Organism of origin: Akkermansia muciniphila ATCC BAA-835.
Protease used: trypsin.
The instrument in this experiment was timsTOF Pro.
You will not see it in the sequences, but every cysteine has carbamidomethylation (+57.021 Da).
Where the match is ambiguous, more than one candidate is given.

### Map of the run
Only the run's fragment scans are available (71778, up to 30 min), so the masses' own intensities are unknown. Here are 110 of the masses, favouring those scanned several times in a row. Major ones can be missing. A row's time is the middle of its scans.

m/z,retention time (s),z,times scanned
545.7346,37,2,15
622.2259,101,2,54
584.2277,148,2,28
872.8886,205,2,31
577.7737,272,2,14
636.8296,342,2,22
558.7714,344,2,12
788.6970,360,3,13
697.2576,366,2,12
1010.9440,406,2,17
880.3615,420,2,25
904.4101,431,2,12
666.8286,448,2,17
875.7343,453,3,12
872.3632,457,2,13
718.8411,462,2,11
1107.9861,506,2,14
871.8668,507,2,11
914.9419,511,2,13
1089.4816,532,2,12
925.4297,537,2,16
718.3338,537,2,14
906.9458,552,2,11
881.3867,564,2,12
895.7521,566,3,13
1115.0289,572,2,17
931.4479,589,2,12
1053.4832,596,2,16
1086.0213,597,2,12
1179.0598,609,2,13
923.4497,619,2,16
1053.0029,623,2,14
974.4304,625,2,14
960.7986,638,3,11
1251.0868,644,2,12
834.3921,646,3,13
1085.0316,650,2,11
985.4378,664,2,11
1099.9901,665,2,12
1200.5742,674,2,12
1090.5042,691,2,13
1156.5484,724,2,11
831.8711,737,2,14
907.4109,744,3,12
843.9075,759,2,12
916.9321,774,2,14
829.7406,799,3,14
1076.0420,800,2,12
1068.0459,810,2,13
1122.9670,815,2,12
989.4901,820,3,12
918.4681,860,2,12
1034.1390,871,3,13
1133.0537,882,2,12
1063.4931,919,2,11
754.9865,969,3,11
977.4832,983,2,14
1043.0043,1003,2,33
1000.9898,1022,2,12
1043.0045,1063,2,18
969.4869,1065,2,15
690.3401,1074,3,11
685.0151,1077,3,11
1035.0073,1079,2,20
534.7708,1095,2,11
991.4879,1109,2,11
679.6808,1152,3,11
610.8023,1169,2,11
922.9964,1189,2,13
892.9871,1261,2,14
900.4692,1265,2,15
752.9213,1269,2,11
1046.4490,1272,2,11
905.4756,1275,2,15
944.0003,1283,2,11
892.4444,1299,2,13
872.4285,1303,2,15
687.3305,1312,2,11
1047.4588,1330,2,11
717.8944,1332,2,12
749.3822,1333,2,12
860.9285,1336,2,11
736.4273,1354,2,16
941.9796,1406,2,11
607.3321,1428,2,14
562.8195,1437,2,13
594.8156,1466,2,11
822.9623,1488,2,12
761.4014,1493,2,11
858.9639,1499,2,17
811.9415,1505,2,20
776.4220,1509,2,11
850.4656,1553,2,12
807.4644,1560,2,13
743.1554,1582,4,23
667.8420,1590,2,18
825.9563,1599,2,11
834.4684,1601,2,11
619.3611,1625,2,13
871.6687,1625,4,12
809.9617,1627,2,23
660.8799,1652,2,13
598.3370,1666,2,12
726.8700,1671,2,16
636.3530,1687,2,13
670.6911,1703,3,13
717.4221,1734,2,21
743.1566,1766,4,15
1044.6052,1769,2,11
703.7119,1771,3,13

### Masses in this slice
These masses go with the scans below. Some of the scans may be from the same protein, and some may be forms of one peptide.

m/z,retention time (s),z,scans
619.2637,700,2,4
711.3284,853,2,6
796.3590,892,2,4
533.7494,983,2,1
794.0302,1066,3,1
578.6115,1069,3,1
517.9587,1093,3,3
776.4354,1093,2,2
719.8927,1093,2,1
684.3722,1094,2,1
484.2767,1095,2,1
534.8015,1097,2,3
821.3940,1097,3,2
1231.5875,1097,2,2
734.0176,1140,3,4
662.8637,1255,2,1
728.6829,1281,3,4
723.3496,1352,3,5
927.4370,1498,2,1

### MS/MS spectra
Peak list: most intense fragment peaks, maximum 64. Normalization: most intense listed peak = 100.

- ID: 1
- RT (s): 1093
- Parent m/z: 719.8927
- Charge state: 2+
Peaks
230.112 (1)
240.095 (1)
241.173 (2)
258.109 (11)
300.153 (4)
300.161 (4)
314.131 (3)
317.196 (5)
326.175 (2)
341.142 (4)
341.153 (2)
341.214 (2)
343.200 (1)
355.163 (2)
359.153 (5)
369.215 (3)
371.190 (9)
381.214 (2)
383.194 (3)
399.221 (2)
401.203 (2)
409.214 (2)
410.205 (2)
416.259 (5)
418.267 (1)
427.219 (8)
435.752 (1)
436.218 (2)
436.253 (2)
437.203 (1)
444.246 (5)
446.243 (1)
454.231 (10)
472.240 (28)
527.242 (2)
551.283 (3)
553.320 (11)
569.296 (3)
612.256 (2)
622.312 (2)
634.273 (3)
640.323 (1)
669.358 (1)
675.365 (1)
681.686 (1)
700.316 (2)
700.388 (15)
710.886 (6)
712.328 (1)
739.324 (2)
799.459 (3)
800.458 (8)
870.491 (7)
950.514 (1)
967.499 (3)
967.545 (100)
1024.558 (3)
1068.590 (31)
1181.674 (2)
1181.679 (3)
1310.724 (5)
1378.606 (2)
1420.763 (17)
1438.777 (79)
Top candidate: AGELTPAVFHVAAR
Estimated probability: 99%
Could also be: none in contention
Source protein: Pyruvate flavodoxin/ferredoxin oxidoreductase domain protein (Amuc_0799, B2UQ98)
Peak identities:
- y3, 317.196
- y4, 416.259
- y5, 553.320
- y6, 700.388
- y7, 799.459
- y8, 870.491
- y8^2, 435.752
- y9, 967.545
- y10, 1068.590
- y11, 1181.679
- y12, 1310.724
- b3, 258.109
- b4, 371.190
- b5, 472.240
- b6, 569.296
- b7, 640.323
- y3-NH3, 300.161
- y9-NH3, 950.514
- y13-H2O^2, 675.365
- b3-H2O, 240.095
- b5-H2O, 454.231
- b6-H2O, 551.283
- b7-H2O, 622.312
- a3, 230.112
- a4, 343.200
- a5, 444.246
- parent-H2O^2, 710.886
- parent, 1438.777
- internal GEL, 300.153
- internal TPAV, 369.215
- internal GELT, 401.203

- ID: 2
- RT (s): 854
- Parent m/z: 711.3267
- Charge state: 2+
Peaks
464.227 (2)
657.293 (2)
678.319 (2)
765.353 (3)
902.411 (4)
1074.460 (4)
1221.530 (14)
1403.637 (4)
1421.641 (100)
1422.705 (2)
Top candidate: SIFGDHSDVMSAR
Estimated probability: 99%
Could also be: none in contention
Source protein: Pyruvate flavodoxin/ferredoxin oxidoreductase domain protein (Amuc_0799, B2UQ98)
Peak identities:
- y4, 464.227
- y6, 678.319
- y7, 765.353
- y8, 902.411
- y10, 1074.460
- y11, 1221.530
- b6, 657.293
- parent, 1421.641

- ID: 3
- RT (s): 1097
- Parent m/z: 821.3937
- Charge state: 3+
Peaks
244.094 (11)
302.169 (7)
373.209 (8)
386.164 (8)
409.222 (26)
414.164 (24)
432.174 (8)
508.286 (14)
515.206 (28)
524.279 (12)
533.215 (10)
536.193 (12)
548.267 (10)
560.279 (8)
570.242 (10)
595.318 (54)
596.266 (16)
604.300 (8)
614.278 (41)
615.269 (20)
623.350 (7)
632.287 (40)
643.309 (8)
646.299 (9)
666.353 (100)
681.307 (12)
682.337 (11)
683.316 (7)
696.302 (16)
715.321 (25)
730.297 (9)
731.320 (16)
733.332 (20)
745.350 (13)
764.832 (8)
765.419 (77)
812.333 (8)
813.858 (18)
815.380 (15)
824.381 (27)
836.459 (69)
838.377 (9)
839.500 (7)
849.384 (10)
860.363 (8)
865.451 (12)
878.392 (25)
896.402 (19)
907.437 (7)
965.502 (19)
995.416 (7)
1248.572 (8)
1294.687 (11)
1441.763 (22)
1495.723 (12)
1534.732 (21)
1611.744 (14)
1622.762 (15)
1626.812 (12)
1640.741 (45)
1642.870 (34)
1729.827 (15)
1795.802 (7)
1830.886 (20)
Top candidate: SDQTTVTYSTIDANEAVASVAYR
Estimated probability: 99%
Could also be: none in contention
Source protein: Pyruvate flavodoxin/ferredoxin oxidoreductase domain protein (Amuc_0799, B2UQ98)
Peak identities:
- y3, 409.222
- y4, 508.286
- y5, 595.318
- y6, 666.353
- y7, 765.419
- y8, 836.459
- y9, 965.502
- y16, 1729.827
- y17, 1830.886
- b4, 432.174
- b5, 533.215
- b6, 632.287
- b7, 733.332
- b8, 896.402
- y12-NH3, 1248.572
- y17-NH3^2, 907.437
- b4-H2O, 414.164
- b5-H2O, 515.206
- b6-H2O, 614.278
- b6-NH3, 615.269
- b7-H2O, 715.321
- b8-H2O, 878.392
- parent-H2O^3, 815.380
- internal DQ, 244.094
- internal TTV, 302.169
- internal ANEA, 386.164

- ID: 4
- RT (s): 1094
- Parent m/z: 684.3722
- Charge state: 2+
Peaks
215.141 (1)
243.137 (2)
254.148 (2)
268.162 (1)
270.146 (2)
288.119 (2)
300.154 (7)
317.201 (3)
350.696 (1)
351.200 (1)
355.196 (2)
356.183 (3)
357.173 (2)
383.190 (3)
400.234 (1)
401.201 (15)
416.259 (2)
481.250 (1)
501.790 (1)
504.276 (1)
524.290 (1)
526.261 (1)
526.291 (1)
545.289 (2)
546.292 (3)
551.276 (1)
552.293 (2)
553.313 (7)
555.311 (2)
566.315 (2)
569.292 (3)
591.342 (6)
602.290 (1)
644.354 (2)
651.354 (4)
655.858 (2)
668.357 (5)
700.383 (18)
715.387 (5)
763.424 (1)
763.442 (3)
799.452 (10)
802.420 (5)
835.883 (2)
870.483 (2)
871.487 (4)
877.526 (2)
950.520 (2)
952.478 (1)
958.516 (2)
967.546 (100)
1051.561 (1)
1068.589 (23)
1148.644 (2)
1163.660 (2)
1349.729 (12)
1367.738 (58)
Compared with scan 1, the neutral mass is about 71.04 Da lighter. Recurring here: that scan's y4, y5, y6, y7, y8, y9 and y10. Shifted by that mass, divided by the ion's charge: scan 1's b4 to 300.154 (b3 here), b5 to 401.201 (b4 here), b7 to 569.292 (b6 here), y8^2 to 400.234 (y7^2 here).
Top candidate: GELTPAVFHVAAR
Estimated probability: 99%
Could also be: none in contention
Source protein: Pyruvate flavodoxin/ferredoxin oxidoreductase domain protein (Amuc_0799, B2UQ98)
Peak identities:
- y4, 416.259
- y5, 553.313
- y6, 700.383
- y6^2, 350.696
- y7, 799.452
- y7^2, 400.234
- y8, 870.483
- y9, 967.546
- y10, 1068.589
- y11^2, 591.342
- y12^2, 655.858
- b3, 300.154
- b4, 401.201
- b6, 569.292
- b7, 668.357
- b9, 952.478
- b10, 1051.561
- b10^2, 526.291
- y9-NH3, 950.520
- y11-H2O, 1163.660
- b4-H2O, 383.190
- b6-H2O, 551.276
- parent, 1367.738
- internal PAV, 268.162
- internal PAVFH, 552.293
- internal PAVFHV, 651.354

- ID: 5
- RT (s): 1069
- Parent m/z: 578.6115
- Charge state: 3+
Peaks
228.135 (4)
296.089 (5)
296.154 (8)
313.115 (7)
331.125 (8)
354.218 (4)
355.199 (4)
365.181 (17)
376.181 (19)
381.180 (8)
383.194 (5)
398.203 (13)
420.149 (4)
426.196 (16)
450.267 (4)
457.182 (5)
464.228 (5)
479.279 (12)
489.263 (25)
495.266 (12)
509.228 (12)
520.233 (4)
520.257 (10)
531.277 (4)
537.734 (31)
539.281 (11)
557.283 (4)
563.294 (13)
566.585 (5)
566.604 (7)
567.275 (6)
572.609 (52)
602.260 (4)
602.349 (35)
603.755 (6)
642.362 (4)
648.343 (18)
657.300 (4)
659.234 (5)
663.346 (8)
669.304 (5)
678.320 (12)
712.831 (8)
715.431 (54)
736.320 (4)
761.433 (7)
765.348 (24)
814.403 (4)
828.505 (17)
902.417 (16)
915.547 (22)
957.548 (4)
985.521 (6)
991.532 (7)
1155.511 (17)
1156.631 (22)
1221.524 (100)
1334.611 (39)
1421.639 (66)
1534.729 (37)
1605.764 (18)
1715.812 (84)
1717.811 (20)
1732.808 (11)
Compared with scan 2, the neutral mass is about 312.17 Da heavier. Shared peaks include that scan's y4, y6, y7, y8 and y11.
Top candidate: QALSIFGDHSDVMSAR
Estimated probability: 99%
Could also be: none in contention
Source protein: Pyruvate flavodoxin/ferredoxin oxidoreductase domain protein (Amuc_0799, B2UQ98)
Peak identities:
- y4, 464.228
- y5, 563.294
- y6, 678.320
- y7, 765.348
- y8, 902.417
- y9^2, 509.228
- y10^2, 537.734
- y11, 1221.524
- y12, 1334.611
- y13, 1421.639
- y14, 1534.729
- y15, 1605.764
- y11-H2O^2, 602.260
- b4-NH3, 383.194
- b6-H2O, 642.362
- b8-H2O, 814.403
- b14-NH3^2, 736.320
- parent-H2O^3, 572.609
- internal FGDH, 457.182

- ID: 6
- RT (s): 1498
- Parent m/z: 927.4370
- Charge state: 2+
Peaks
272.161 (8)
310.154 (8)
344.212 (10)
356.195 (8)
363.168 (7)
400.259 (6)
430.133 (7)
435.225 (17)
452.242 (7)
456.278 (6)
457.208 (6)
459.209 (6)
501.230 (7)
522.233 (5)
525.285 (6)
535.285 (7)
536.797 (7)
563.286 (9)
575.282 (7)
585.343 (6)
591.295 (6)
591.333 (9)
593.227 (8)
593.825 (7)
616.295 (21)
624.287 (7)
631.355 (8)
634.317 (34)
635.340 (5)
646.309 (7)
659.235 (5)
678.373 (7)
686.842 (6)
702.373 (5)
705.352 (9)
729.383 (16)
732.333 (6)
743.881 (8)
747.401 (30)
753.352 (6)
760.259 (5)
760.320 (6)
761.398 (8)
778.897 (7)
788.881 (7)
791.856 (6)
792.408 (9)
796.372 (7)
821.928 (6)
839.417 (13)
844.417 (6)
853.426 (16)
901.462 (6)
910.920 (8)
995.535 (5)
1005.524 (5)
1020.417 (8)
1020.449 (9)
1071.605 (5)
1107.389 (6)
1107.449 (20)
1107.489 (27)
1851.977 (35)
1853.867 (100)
Top candidate: SLAYQALSIFGDHSDVM
Estimated probability: 80%
Could also be: none in contention
Source protein: Pyruvate flavodoxin/ferredoxin oxidoreductase domain protein (Amuc_0799, B2UQ98), if the peptide is right
Peak identities:
- y9, 1020.449
- y10, 1107.489
- y12^2, 646.309
- y14^2, 791.856
- b3, 272.161
- b4, 435.225
- b5, 563.286
- b6, 634.317
- b7, 747.401
- b7-H2O, 729.383
- b16-NH3^2, 844.417
- a5, 535.285
- parent, 1853.867
- internal AYQ, 363.168

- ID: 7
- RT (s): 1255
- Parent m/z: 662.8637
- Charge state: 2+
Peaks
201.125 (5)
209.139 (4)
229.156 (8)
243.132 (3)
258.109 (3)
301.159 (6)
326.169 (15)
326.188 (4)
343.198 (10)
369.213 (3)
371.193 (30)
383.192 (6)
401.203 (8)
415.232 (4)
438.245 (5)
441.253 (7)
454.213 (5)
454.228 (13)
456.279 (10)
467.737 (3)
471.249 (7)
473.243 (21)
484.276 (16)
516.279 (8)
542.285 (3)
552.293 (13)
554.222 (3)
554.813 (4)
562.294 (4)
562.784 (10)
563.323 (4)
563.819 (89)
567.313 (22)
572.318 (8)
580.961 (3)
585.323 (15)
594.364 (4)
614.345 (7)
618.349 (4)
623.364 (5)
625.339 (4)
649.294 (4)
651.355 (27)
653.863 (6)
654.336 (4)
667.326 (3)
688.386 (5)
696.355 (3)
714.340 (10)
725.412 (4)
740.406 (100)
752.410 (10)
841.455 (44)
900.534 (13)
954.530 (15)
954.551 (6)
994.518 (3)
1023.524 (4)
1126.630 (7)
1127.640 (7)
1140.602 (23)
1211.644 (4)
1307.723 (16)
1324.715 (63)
Top candidate: IAGELTPAVFHVA
Estimated probability: 99%
Could also be: none in contention
Source protein: Pyruvate flavodoxin/ferredoxin oxidoreductase domain protein (Amuc_0799, B2UQ98)
Peak identities:
- y3, 326.188
- y4, 473.243
- y5, 572.318
- y7, 740.406
- y8, 841.455
- y9, 954.551
- y10^2, 542.285
- y11, 1140.602
- y12, 1211.644
- b4, 371.193
- b5, 484.276
- b6, 585.323
- b12^2, 618.349
- b6-H2O, 567.313
- a4, 343.198
- a5, 456.279
- parent-H2O^2, 653.863
- parent, 1324.715
- internal AGE, 258.109
- internal TPAV, 369.213
- internal GELT, 401.203
- internal PAVF, 415.232
- internal PAVFH, 552.293
- internal PAVFHV, 651.355

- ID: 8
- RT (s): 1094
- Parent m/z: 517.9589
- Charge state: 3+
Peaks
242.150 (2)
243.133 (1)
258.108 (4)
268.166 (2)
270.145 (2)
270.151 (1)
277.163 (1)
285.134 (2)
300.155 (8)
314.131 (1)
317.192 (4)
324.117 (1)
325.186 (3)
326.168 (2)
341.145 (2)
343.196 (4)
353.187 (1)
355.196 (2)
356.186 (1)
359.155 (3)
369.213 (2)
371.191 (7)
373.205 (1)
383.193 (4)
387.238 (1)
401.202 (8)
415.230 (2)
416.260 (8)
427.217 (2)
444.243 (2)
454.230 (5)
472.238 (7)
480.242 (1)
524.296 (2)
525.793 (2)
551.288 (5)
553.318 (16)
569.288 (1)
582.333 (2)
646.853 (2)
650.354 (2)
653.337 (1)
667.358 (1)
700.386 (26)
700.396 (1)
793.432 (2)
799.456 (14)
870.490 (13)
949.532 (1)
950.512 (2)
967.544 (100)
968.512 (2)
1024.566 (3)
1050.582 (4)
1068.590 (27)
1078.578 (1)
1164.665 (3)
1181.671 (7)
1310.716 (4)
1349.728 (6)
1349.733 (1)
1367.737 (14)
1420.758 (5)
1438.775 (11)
Against scan 1, the neutral mass is about 113.08 Da heavier. The peaks in common include that scan's y5, y6, y7, y8, y9, y10, y11 and y12. Moved by the same mass: that scan's b3 to 371.191 (b4 here).
Top candidate: IAGELTPAVFHVAAR
Estimated probability: 99%
Could also be: none in contention
Source protein: Pyruvate flavodoxin/ferredoxin oxidoreductase domain protein (Amuc_0799, B2UQ98)
Peak identities:
- y3, 317.192
- y4, 416.260
- y5, 553.318
- y5^2, 277.163
- y6, 700.386
- y7, 799.456
- y8, 870.490
- y9, 967.544
- y10, 1068.590
- y11, 1181.671
- y12, 1310.716
- y13, 1367.737
- y14, 1438.775
- b3, 242.150
- b4, 371.191
- y9-NH3, 950.512
- y10-H2O, 1050.582
- y10-H2O^2, 525.793
- y11-H2O^2, 582.333
- y12-H2O^2, 646.853
- y13-H2O, 1349.733
- y14-H2O, 1420.758
- a4, 343.196
- internal EL, 243.133
- internal AGE, 258.108
- internal PAV, 268.166
- internal TPA, 270.145
- internal FH, 285.134
- internal GEL, 300.155
- internal TPAV, 369.213
- internal GELT, 401.202
- internal PAVF, 415.230

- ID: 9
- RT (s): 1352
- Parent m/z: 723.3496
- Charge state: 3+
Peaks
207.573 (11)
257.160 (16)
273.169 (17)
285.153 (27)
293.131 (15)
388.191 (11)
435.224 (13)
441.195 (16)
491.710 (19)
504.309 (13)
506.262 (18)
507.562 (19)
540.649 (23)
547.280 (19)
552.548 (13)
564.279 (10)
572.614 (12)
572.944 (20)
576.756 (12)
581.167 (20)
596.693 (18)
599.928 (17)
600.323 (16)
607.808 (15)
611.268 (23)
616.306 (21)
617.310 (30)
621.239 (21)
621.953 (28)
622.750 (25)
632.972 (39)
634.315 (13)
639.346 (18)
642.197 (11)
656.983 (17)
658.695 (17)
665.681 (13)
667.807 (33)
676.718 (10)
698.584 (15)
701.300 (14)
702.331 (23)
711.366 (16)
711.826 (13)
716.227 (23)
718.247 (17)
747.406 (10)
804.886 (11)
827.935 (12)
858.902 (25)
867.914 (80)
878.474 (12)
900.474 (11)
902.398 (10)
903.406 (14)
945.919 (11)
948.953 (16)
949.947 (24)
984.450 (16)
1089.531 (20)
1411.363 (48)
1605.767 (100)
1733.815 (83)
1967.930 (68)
Top candidate: SLAYQALSIFGDHSDVMSAR
Estimated probability: 90%
Could also be: none in contention
Source protein: Pyruvate flavodoxin/ferredoxin oxidoreductase domain protein (Amuc_0799, B2UQ98)
Peak identities:
- y8, 902.398
- y11^2, 611.268
- y12^2, 667.807
- y16, 1733.815
- y17^2, 948.953
- y17^3, 632.972
- y18, 1967.930
- y18^2, 984.450
- b4, 435.224
- b6, 634.315
- b7, 747.406
- b15, 1605.767
- y13-H2O^2, 702.331
- y16-NH3^2, 858.902
- b6-H2O, 616.306

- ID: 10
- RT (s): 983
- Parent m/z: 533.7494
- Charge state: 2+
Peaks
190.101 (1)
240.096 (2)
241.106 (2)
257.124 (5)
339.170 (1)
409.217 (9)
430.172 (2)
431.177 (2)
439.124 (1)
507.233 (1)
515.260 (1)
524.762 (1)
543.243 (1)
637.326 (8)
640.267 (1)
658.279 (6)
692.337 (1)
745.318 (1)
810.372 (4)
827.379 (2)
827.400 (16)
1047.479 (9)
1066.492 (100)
Top candidate: QEWVDSFR
Estimated probability: 40%
Could also be: none in contention
Source protein: a variant or close relative of Pyruvate flavodoxin/ferredoxin oxidoreductase domain protein (Amuc_0799, B2UQ98), if the peptide is right
Peak identities:
- y3, 409.217
- b5, 658.279
- b6, 745.318
- b2-H2O, 240.096
- b5-H2O, 640.267
- parent, 1066.492

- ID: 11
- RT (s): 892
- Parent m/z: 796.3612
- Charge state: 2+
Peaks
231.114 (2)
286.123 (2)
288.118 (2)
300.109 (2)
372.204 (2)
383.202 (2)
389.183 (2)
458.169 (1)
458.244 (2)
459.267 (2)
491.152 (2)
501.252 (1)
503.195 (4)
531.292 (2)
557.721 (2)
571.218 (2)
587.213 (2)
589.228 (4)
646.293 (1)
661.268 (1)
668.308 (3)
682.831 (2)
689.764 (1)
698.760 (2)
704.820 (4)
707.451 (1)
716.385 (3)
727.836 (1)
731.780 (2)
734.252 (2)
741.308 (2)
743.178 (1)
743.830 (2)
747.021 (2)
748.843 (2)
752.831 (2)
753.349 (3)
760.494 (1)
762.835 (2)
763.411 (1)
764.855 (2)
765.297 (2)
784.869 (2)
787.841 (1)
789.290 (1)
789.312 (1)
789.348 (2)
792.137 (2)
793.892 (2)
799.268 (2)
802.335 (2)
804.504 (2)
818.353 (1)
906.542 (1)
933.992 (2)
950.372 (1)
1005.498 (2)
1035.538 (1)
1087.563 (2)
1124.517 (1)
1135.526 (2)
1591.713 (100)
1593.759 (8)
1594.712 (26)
Top candidate: SPMGESAESWAAVNR
Estimated probability: 70%
Could also be: none in contention
Source protein: Pyruvate flavodoxin/ferredoxin oxidoreductase domain protein (Amuc_0799, B2UQ98), if the peptide is right
Peak identities:
- y4, 459.267
- y6, 716.385
- b6, 589.228
- b8, 789.312
- y14-H2O^2, 743.830
- b6-H2O, 571.218
- parent-NH3^2, 787.841
- parent, 1591.713

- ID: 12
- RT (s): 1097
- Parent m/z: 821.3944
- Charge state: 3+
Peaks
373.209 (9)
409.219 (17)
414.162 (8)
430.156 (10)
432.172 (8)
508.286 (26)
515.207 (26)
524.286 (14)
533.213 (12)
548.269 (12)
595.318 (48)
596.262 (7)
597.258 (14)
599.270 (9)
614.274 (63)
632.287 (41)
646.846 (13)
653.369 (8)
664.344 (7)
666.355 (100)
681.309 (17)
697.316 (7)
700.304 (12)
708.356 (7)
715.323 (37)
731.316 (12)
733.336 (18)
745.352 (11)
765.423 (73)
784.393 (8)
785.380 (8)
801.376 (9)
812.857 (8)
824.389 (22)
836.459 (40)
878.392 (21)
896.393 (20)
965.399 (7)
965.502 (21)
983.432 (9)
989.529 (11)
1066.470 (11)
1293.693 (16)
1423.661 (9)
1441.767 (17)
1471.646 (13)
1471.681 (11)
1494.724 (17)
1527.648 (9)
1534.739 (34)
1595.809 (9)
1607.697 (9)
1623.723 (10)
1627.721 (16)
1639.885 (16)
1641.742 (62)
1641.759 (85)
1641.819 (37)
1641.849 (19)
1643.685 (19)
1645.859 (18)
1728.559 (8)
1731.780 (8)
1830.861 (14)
The same precursor as scan 3 and at about the same time. Shared peaks include scan 3's b8, y3, y4, y5, y6, y7, y8 and y9.
Top candidate: SDQTTVTYSTIDANEAVASVAYR
Estimated probability: 99%
Could also be: none in contention
Source protein: Pyruvate flavodoxin/ferredoxin oxidoreductase domain protein (Amuc_0799, B2UQ98)
Peak identities:
- y3, 409.219
- y4, 508.286
- y5, 595.318
- y6, 666.355
- y7, 765.423
- y8, 836.459
- y9, 965.502
- b4, 432.172
- b5, 533.213
- b6, 632.287
- b7, 733.336
- b8, 896.393
- b9, 983.432
- b4-H2O, 414.162
- b5-H2O, 515.207
- b6-H2O, 614.274
- b7-H2O, 715.323
- b8-H2O, 878.392
- b10-H2O, 1066.470
- internal DANE, 430.156

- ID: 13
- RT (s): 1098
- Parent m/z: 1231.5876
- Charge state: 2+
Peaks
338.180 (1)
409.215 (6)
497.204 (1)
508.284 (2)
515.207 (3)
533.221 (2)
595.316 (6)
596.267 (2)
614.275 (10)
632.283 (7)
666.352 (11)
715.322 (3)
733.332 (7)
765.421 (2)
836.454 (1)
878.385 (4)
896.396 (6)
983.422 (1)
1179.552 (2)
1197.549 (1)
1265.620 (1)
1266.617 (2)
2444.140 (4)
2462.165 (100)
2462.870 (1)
The same neutral mass as scan 12, at another charge and at about the same time. Shared peaks include scan 12's b8, b9, y3, y4, y5, y6, y7 and y8.
Top candidate: SDQTTVTYSTIDANEAVASVAYR
Estimated probability: 99%
Could also be: none in contention
Source protein: Pyruvate flavodoxin/ferredoxin oxidoreductase domain protein (Amuc_0799, B2UQ98)
Peak identities:
- y2, 338.180
- y3, 409.215
- y4, 508.284
- y5, 595.316
- y6, 666.352
- y7, 765.421
- y8, 836.454
- y12, 1265.620
- b5, 533.221
- b6, 632.283
- b7, 733.332
- b8, 896.396
- b9, 983.422
- b11, 1197.549
- b5-H2O, 515.207
- b6-H2O, 614.275
- b7-H2O, 715.322
- b8-H2O, 878.385
- b11-H2O, 1179.552
- parent, 2462.165
- y12+i, 1266.617

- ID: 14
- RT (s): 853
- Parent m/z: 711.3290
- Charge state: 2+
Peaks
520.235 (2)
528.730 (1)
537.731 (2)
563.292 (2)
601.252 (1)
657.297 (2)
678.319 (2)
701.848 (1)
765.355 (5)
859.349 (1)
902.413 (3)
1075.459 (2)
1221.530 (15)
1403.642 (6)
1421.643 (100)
The same precursor as scan 2 and at about the same time. Recurring here: that scan's b6, y6, y7, y8 and y11.
Top candidate: SIFGDHSDVMSAR
Estimated probability: 99%
Could also be: none in contention
Source protein: Pyruvate flavodoxin/ferredoxin oxidoreductase domain protein (Amuc_0799, B2UQ98)
Peak identities:
- y5, 563.292
- y6, 678.319
- y7, 765.355
- y8, 902.413
- y10^2, 537.731
- y11, 1221.530
- b5, 520.235
- b6, 657.297
- b8, 859.349
- y10-H2O^2, 528.730
- parent, 1421.643

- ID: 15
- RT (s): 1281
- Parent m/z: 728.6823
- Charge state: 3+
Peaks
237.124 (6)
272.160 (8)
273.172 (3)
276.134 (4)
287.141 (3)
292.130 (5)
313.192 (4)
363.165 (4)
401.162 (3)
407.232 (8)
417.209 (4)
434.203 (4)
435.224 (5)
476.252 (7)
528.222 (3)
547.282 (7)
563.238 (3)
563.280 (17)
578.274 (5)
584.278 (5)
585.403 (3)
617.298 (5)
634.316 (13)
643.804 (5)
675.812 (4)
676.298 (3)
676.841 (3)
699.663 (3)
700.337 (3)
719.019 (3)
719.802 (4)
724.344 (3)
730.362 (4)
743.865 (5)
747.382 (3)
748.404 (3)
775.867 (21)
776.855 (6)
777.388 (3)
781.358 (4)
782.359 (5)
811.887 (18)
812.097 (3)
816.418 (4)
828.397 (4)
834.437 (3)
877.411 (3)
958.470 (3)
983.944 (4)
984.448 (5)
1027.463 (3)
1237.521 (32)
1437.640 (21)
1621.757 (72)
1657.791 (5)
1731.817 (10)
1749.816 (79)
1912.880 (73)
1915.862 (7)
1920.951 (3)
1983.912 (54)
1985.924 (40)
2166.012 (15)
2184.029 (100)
Compared with scan 9, the neutral mass is about 16.00 Da heavier. Recurring here: scan 9's b4 and b6. Moved by the same mass, divided by the ion's charge: that scan's y12^2 to 675.812, y16 to 1749.816, y18 to 1983.912.
Top candidate: SLAYQALSIFGDHSDVM(ox)SAR
Estimated probability: 90%
Could also be: none in contention
Source protein: Pyruvate flavodoxin/ferredoxin oxidoreductase domain protein (Amuc_0799, B2UQ98)
Peak identities:
- y7, 781.358
- y11, 1237.521
- y12^2, 675.812
- y13, 1437.640
- y14^2, 775.867
- y15, 1621.757
- y16, 1749.816
- y17, 1912.880
- y18, 1983.912
- b3, 272.160
- b4, 435.224
- b5, 563.280
- b6, 634.316
- b8, 834.437
- y6-H2O, 676.298
- y12-CH4SO^2, 643.804
- y14-CH4SO^2, 743.865
- y16-H2O, 1731.817
- y18-NH3^2, 983.944
- b4-H2O, 417.209
- b6-NH3, 617.298
- b8-H2O, 816.418
- parent, 2184.029
- internal YQ, 292.130
- internal AYQ, 363.165
- internal AYQA, 434.203
- internal LAYQ, 476.252
- y18-NH3^2+i, 984.448

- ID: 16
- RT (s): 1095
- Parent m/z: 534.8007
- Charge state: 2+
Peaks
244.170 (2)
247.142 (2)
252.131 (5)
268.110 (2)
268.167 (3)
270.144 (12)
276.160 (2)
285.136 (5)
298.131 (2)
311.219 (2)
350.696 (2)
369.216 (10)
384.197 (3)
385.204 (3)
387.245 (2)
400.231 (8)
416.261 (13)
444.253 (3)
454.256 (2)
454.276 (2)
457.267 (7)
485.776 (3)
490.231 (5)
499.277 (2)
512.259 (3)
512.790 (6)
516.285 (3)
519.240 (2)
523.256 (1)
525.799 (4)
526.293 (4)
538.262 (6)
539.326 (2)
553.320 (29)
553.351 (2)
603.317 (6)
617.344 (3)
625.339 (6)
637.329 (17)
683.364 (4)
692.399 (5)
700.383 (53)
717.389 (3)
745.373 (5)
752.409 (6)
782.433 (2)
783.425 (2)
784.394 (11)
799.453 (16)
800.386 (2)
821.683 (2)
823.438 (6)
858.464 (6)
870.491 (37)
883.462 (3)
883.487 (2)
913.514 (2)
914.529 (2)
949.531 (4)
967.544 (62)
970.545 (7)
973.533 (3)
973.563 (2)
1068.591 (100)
Relative to scan 4, this peptide measures about 299.14 Da lighter. Recurring here: that scan's y4, y5, y6, y6^2, y7, y7^2, y8 and y9. Shifted by that mass: that scan's b6 to 270.144 (b3 here), b7 to 369.216 (b4 here), b10 to 752.409 (b7 here).
Top candidate: TPAVFHVAAR
Estimated probability: 99%
Could also be: none in contention
Source protein: Pyruvate flavodoxin/ferredoxin oxidoreductase domain protein (Amuc_0799, B2UQ98)
Peak identities:
- y4, 416.261
- y5, 553.320
- y6, 700.383
- y6^2, 350.696
- y7, 799.453
- y7^2, 400.231
- y8, 870.491
- y9, 967.544
- b3, 270.144
- b4, 369.216
- b5, 516.285
- b7, 752.409
- b8, 823.438
- y6-NH3, 683.364
- y7-NH3, 782.433
- b3-H2O, 252.131
- parent-H2O^2, 525.799
- parent-NH3^2, 526.293
- parent, 1068.591
- internal VF, 247.142
- internal PAV, 268.167

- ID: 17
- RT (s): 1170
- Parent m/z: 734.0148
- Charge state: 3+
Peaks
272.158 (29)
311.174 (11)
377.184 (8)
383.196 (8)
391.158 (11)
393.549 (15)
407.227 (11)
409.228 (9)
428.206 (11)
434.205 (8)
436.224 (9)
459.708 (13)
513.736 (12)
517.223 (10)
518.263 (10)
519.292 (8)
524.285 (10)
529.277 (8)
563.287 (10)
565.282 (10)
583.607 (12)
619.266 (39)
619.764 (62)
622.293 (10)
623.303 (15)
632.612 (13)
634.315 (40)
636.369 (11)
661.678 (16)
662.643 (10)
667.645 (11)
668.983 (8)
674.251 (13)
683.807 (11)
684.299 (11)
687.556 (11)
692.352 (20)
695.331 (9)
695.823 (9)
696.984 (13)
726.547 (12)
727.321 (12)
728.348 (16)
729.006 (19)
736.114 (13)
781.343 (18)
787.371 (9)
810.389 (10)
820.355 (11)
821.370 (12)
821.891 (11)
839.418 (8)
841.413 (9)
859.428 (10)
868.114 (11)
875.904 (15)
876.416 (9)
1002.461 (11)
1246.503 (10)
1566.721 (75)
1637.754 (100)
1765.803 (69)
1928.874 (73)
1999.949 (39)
Top candidate: none found

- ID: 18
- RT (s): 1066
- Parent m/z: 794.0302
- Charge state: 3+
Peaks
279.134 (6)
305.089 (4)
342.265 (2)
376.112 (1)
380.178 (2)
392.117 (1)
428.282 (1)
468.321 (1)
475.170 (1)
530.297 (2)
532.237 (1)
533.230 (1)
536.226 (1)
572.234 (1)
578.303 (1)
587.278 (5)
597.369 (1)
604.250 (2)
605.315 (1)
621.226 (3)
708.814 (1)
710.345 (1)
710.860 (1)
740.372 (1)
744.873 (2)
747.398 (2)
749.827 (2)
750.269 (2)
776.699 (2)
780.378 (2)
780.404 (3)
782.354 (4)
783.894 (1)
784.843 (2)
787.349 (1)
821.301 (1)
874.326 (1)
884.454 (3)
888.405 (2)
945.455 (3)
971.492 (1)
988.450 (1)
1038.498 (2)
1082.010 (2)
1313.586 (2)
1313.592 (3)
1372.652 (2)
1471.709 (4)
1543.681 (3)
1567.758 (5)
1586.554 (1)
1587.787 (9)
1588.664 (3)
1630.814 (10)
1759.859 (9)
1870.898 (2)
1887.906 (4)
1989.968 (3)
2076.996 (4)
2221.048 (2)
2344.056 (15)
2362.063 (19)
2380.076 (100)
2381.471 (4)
Top candidate: CGSSTQEAADFAAISHAATLESR
Estimated probability: 99%
Could also be: none in contention
Source protein: Pyruvate flavodoxin/ferredoxin oxidoreductase domain protein (Amuc_0799, B2UQ98)
Peak identities:
- y5, 605.315
- y7, 747.398
- y8, 884.454
- y9, 971.492
- y11^2, 578.303
- y14^2, 744.873
- y15^2, 780.404
- y16, 1630.814
- y17, 1759.859
- y18, 1887.906
- y20^2, 1038.498
- y21^2, 1082.010
- b3, 305.089
- b4, 392.117
- b6, 621.226
- b7, 750.269
- b8, 821.301
- y14-NH3, 1471.709
- y18-NH3, 1870.898
- b9-H2O, 874.326
- parent, 2380.076

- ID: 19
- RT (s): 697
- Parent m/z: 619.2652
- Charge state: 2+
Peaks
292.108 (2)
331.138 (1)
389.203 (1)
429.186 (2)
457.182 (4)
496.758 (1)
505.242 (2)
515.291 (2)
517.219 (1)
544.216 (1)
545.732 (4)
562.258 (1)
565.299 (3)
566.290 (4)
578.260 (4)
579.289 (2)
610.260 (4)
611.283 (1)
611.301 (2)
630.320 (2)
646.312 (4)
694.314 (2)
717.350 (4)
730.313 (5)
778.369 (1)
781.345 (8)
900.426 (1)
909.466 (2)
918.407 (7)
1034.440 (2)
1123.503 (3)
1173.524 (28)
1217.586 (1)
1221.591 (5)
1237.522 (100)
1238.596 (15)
Top candidate: FGDHSDVM(ox)SAR
Estimated probability: 99%
Could also be: none in contention
Source protein: Pyruvate flavodoxin/ferredoxin oxidoreductase domain protein (Amuc_0799, B2UQ98)
Peak identities:
- y5, 579.289
- y6, 694.314
- y7, 781.345
- y8, 918.407
- y9^2, 517.219
- y10^2, 545.732
- b4, 457.182
- b5, 544.216
- y5-CH4SO, 515.291
- y5-NH3, 562.258
- y6-CH4SO, 630.320
- y7-CH4SO, 717.350
- a4, 429.186
- parent-H2O^2, 610.260
- parent, 1237.522

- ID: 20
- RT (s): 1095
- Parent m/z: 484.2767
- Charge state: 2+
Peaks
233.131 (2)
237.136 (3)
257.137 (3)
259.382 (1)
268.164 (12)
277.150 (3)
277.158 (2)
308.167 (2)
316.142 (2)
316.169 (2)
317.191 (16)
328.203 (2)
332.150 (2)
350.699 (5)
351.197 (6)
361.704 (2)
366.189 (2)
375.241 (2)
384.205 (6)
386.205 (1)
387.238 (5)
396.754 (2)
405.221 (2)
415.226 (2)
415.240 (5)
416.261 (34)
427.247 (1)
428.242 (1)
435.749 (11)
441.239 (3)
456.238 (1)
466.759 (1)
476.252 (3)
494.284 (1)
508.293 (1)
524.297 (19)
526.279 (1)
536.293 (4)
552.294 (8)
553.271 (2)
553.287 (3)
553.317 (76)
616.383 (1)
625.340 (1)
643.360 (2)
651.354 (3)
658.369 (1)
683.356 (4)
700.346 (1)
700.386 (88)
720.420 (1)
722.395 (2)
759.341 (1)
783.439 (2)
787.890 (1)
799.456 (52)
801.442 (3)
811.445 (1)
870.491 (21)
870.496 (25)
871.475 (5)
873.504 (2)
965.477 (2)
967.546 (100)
Relative to scan 16, this peptide measures about 101.05 Da lighter. Shared peaks include scan 16's y4, y5, y6, y6^2, y7 and y8. Moved by the same mass: that scan's b4 to 268.164 (b3 here), b5 to 415.240 (b4 here), b7 to 651.354 (b6 here), b8 to 722.395 (b7 here).
Top candidate: PAVFHVAAR
Estimated probability: 99%
Could also be: none in contention
Source protein: Pyruvate flavodoxin/ferredoxin oxidoreductase domain protein (Amuc_0799, B2UQ98)
Peak identities:
- y3, 317.191
- y4, 416.261
- y5, 553.317
- y6, 700.386
- y6^2, 350.699
- y7, 799.456
- y8, 870.496
- y8^2, 435.749
- b3, 268.164
- b4, 415.240
- b5, 552.294
- b6, 651.354
- b7, 722.395
- b7^2, 361.704
- y5-NH3, 536.293
- y6-NH3, 683.356
- a4, 387.238
- a5, 524.297
- parent, 967.546
- internal HV, 237.136

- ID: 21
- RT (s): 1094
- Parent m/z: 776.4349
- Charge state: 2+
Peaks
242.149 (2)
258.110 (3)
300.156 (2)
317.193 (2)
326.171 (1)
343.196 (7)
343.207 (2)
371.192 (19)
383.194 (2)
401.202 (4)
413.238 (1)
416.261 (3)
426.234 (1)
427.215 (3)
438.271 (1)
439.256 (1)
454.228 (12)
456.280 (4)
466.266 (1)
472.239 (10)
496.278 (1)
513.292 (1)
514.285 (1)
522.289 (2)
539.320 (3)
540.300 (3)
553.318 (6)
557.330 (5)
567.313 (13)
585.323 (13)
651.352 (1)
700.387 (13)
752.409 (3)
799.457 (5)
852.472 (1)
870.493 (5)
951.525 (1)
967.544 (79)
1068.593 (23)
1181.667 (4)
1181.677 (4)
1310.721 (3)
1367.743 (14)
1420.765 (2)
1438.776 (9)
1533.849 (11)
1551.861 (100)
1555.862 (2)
The same neutral mass as scan 8, at another charge and at about the same time. Shared peaks include that scan's y7, y8, y9, y10, y11, y12, y13 and y14.
Top candidate: IAGELTPAVFHVAAR
Estimated probability: 99%
Could also be: none in contention
Source protein: Pyruvate flavodoxin/ferredoxin oxidoreductase domain protein (Amuc_0799, B2UQ98)
Peak identities:
- y3, 317.193
- y4, 416.261
- y5, 553.318
- y6, 700.387
- y7, 799.457
- y8, 870.493
- y9, 967.544
- y10, 1068.593
- y11, 1181.677
- y12, 1310.721
- y13, 1367.743
- y14, 1438.776
- b3, 242.149
- b4, 371.192
- b6, 585.323
- y14-H2O, 1420.765
- b5-H2O, 466.266
- b6-H2O, 567.313
- a4, 343.196
- a6, 557.330
- parent, 1551.861
- internal AGE, 258.110
- internal GEL, 300.156
- internal GELT, 401.202

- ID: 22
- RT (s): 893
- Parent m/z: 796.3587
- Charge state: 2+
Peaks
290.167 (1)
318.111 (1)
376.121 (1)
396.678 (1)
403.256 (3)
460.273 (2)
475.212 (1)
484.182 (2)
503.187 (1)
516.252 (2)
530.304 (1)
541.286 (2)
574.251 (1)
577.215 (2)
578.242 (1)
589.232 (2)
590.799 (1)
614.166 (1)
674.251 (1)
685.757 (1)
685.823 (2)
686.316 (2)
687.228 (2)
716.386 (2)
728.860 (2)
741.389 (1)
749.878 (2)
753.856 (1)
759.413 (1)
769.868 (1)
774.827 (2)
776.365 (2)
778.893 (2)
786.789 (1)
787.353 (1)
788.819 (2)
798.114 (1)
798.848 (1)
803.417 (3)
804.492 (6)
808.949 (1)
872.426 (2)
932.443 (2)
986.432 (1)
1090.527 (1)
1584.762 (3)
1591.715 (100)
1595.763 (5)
Top candidate: SPMGESAESWAAVNR
Estimated probability: 90%
Could also be: none in contention
Source protein: Pyruvate flavodoxin/ferredoxin oxidoreductase domain protein (Amuc_0799, B2UQ98)
Peak identities:
- y5, 530.304
- y6, 716.386
- y7, 803.417
- y10, 1090.527
- b6, 589.232
- b5-H2O, 484.182
- parent-H2O^2, 787.353
- parent, 1591.715

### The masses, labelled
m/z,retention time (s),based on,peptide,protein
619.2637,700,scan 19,FGDHSDVM(ox)SAR,Pyruvate flavodoxin/ferredoxin oxidoreductase domain protein (B2UQ98)
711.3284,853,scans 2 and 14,SIFGDHSDVMSAR,Pyruvate flavodoxin/ferredoxin oxidoreductase domain protein (B2UQ98)
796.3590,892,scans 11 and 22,SPMGESAESWAAVNR,Pyruvate flavodoxin/ferredoxin oxidoreductase domain protein (B2UQ98)
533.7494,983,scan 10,QEWVDSFR (only a guess),"a variant or close relative of Pyruvate flavodoxin/ferredoxin oxidoreductase domain protein (B2UQ98), if the peptide is right"
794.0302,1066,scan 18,CGSSTQEAADFAAISHAATLESR,Pyruvate flavodoxin/ferredoxin oxidoreductase domain protein (B2UQ98)
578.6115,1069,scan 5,QALSIFGDHSDVMSAR,Pyruvate flavodoxin/ferredoxin oxidoreductase domain protein (B2UQ98)
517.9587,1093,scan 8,IAGELTPAVFHVAAR,Pyruvate flavodoxin/ferredoxin oxidoreductase domain protein (B2UQ98)
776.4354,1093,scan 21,IAGELTPAVFHVAAR,Pyruvate flavodoxin/ferredoxin oxidoreductase domain protein (B2UQ98)
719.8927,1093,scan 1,AGELTPAVFHVAAR,Pyruvate flavodoxin/ferredoxin oxidoreductase domain protein (B2UQ98)
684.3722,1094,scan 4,GELTPAVFHVAAR,Pyruvate flavodoxin/ferredoxin oxidoreductase domain protein (B2UQ98)
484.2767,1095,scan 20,PAVFHVAAR,Pyruvate flavodoxin/ferredoxin oxidoreductase domain protein (B2UQ98)
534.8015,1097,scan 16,TPAVFHVAAR,Pyruvate flavodoxin/ferredoxin oxidoreductase domain protein (B2UQ98)
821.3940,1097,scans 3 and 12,SDQTTVTYSTIDANEAVASVAYR,Pyruvate flavodoxin/ferredoxin oxidoreductase domain protein (B2UQ98)
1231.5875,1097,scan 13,SDQTTVTYSTIDANEAVASVAYR,Pyruvate flavodoxin/ferredoxin oxidoreductase domain protein (B2UQ98)
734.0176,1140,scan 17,unknown,-
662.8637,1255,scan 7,IAGELTPAVFHVA,Pyruvate flavodoxin/ferredoxin oxidoreductase domain protein (B2UQ98)
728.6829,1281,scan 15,SLAYQALSIFGDHSDVM(ox)SAR,Pyruvate flavodoxin/ferredoxin oxidoreductase domain protein (B2UQ98)
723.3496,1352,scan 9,SLAYQALSIFGDHSDVMSAR,Pyruvate flavodoxin/ferredoxin oxidoreductase domain protein (B2UQ98)
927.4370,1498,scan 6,SLAYQALSIFGDHSDVM (uncertain),"Pyruvate flavodoxin/ferredoxin oxidoreductase domain protein (B2UQ98), if the peptide is right"

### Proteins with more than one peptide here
- Scans 1, 2, 3, 4, 5, 7, 8, 9, 12, 13, 14, 15, 16, 18, 19, 20, 21 and 22: 13 peptides of Pyruvate flavodoxin/ferredoxin oxidoreductase domain protein (Amuc_0799, B2UQ98). These scans cover residues 2-24, 38-52, 104-138 and 146-168 of its 1192 residues. Scans 6, 10 and 11 may belong here too.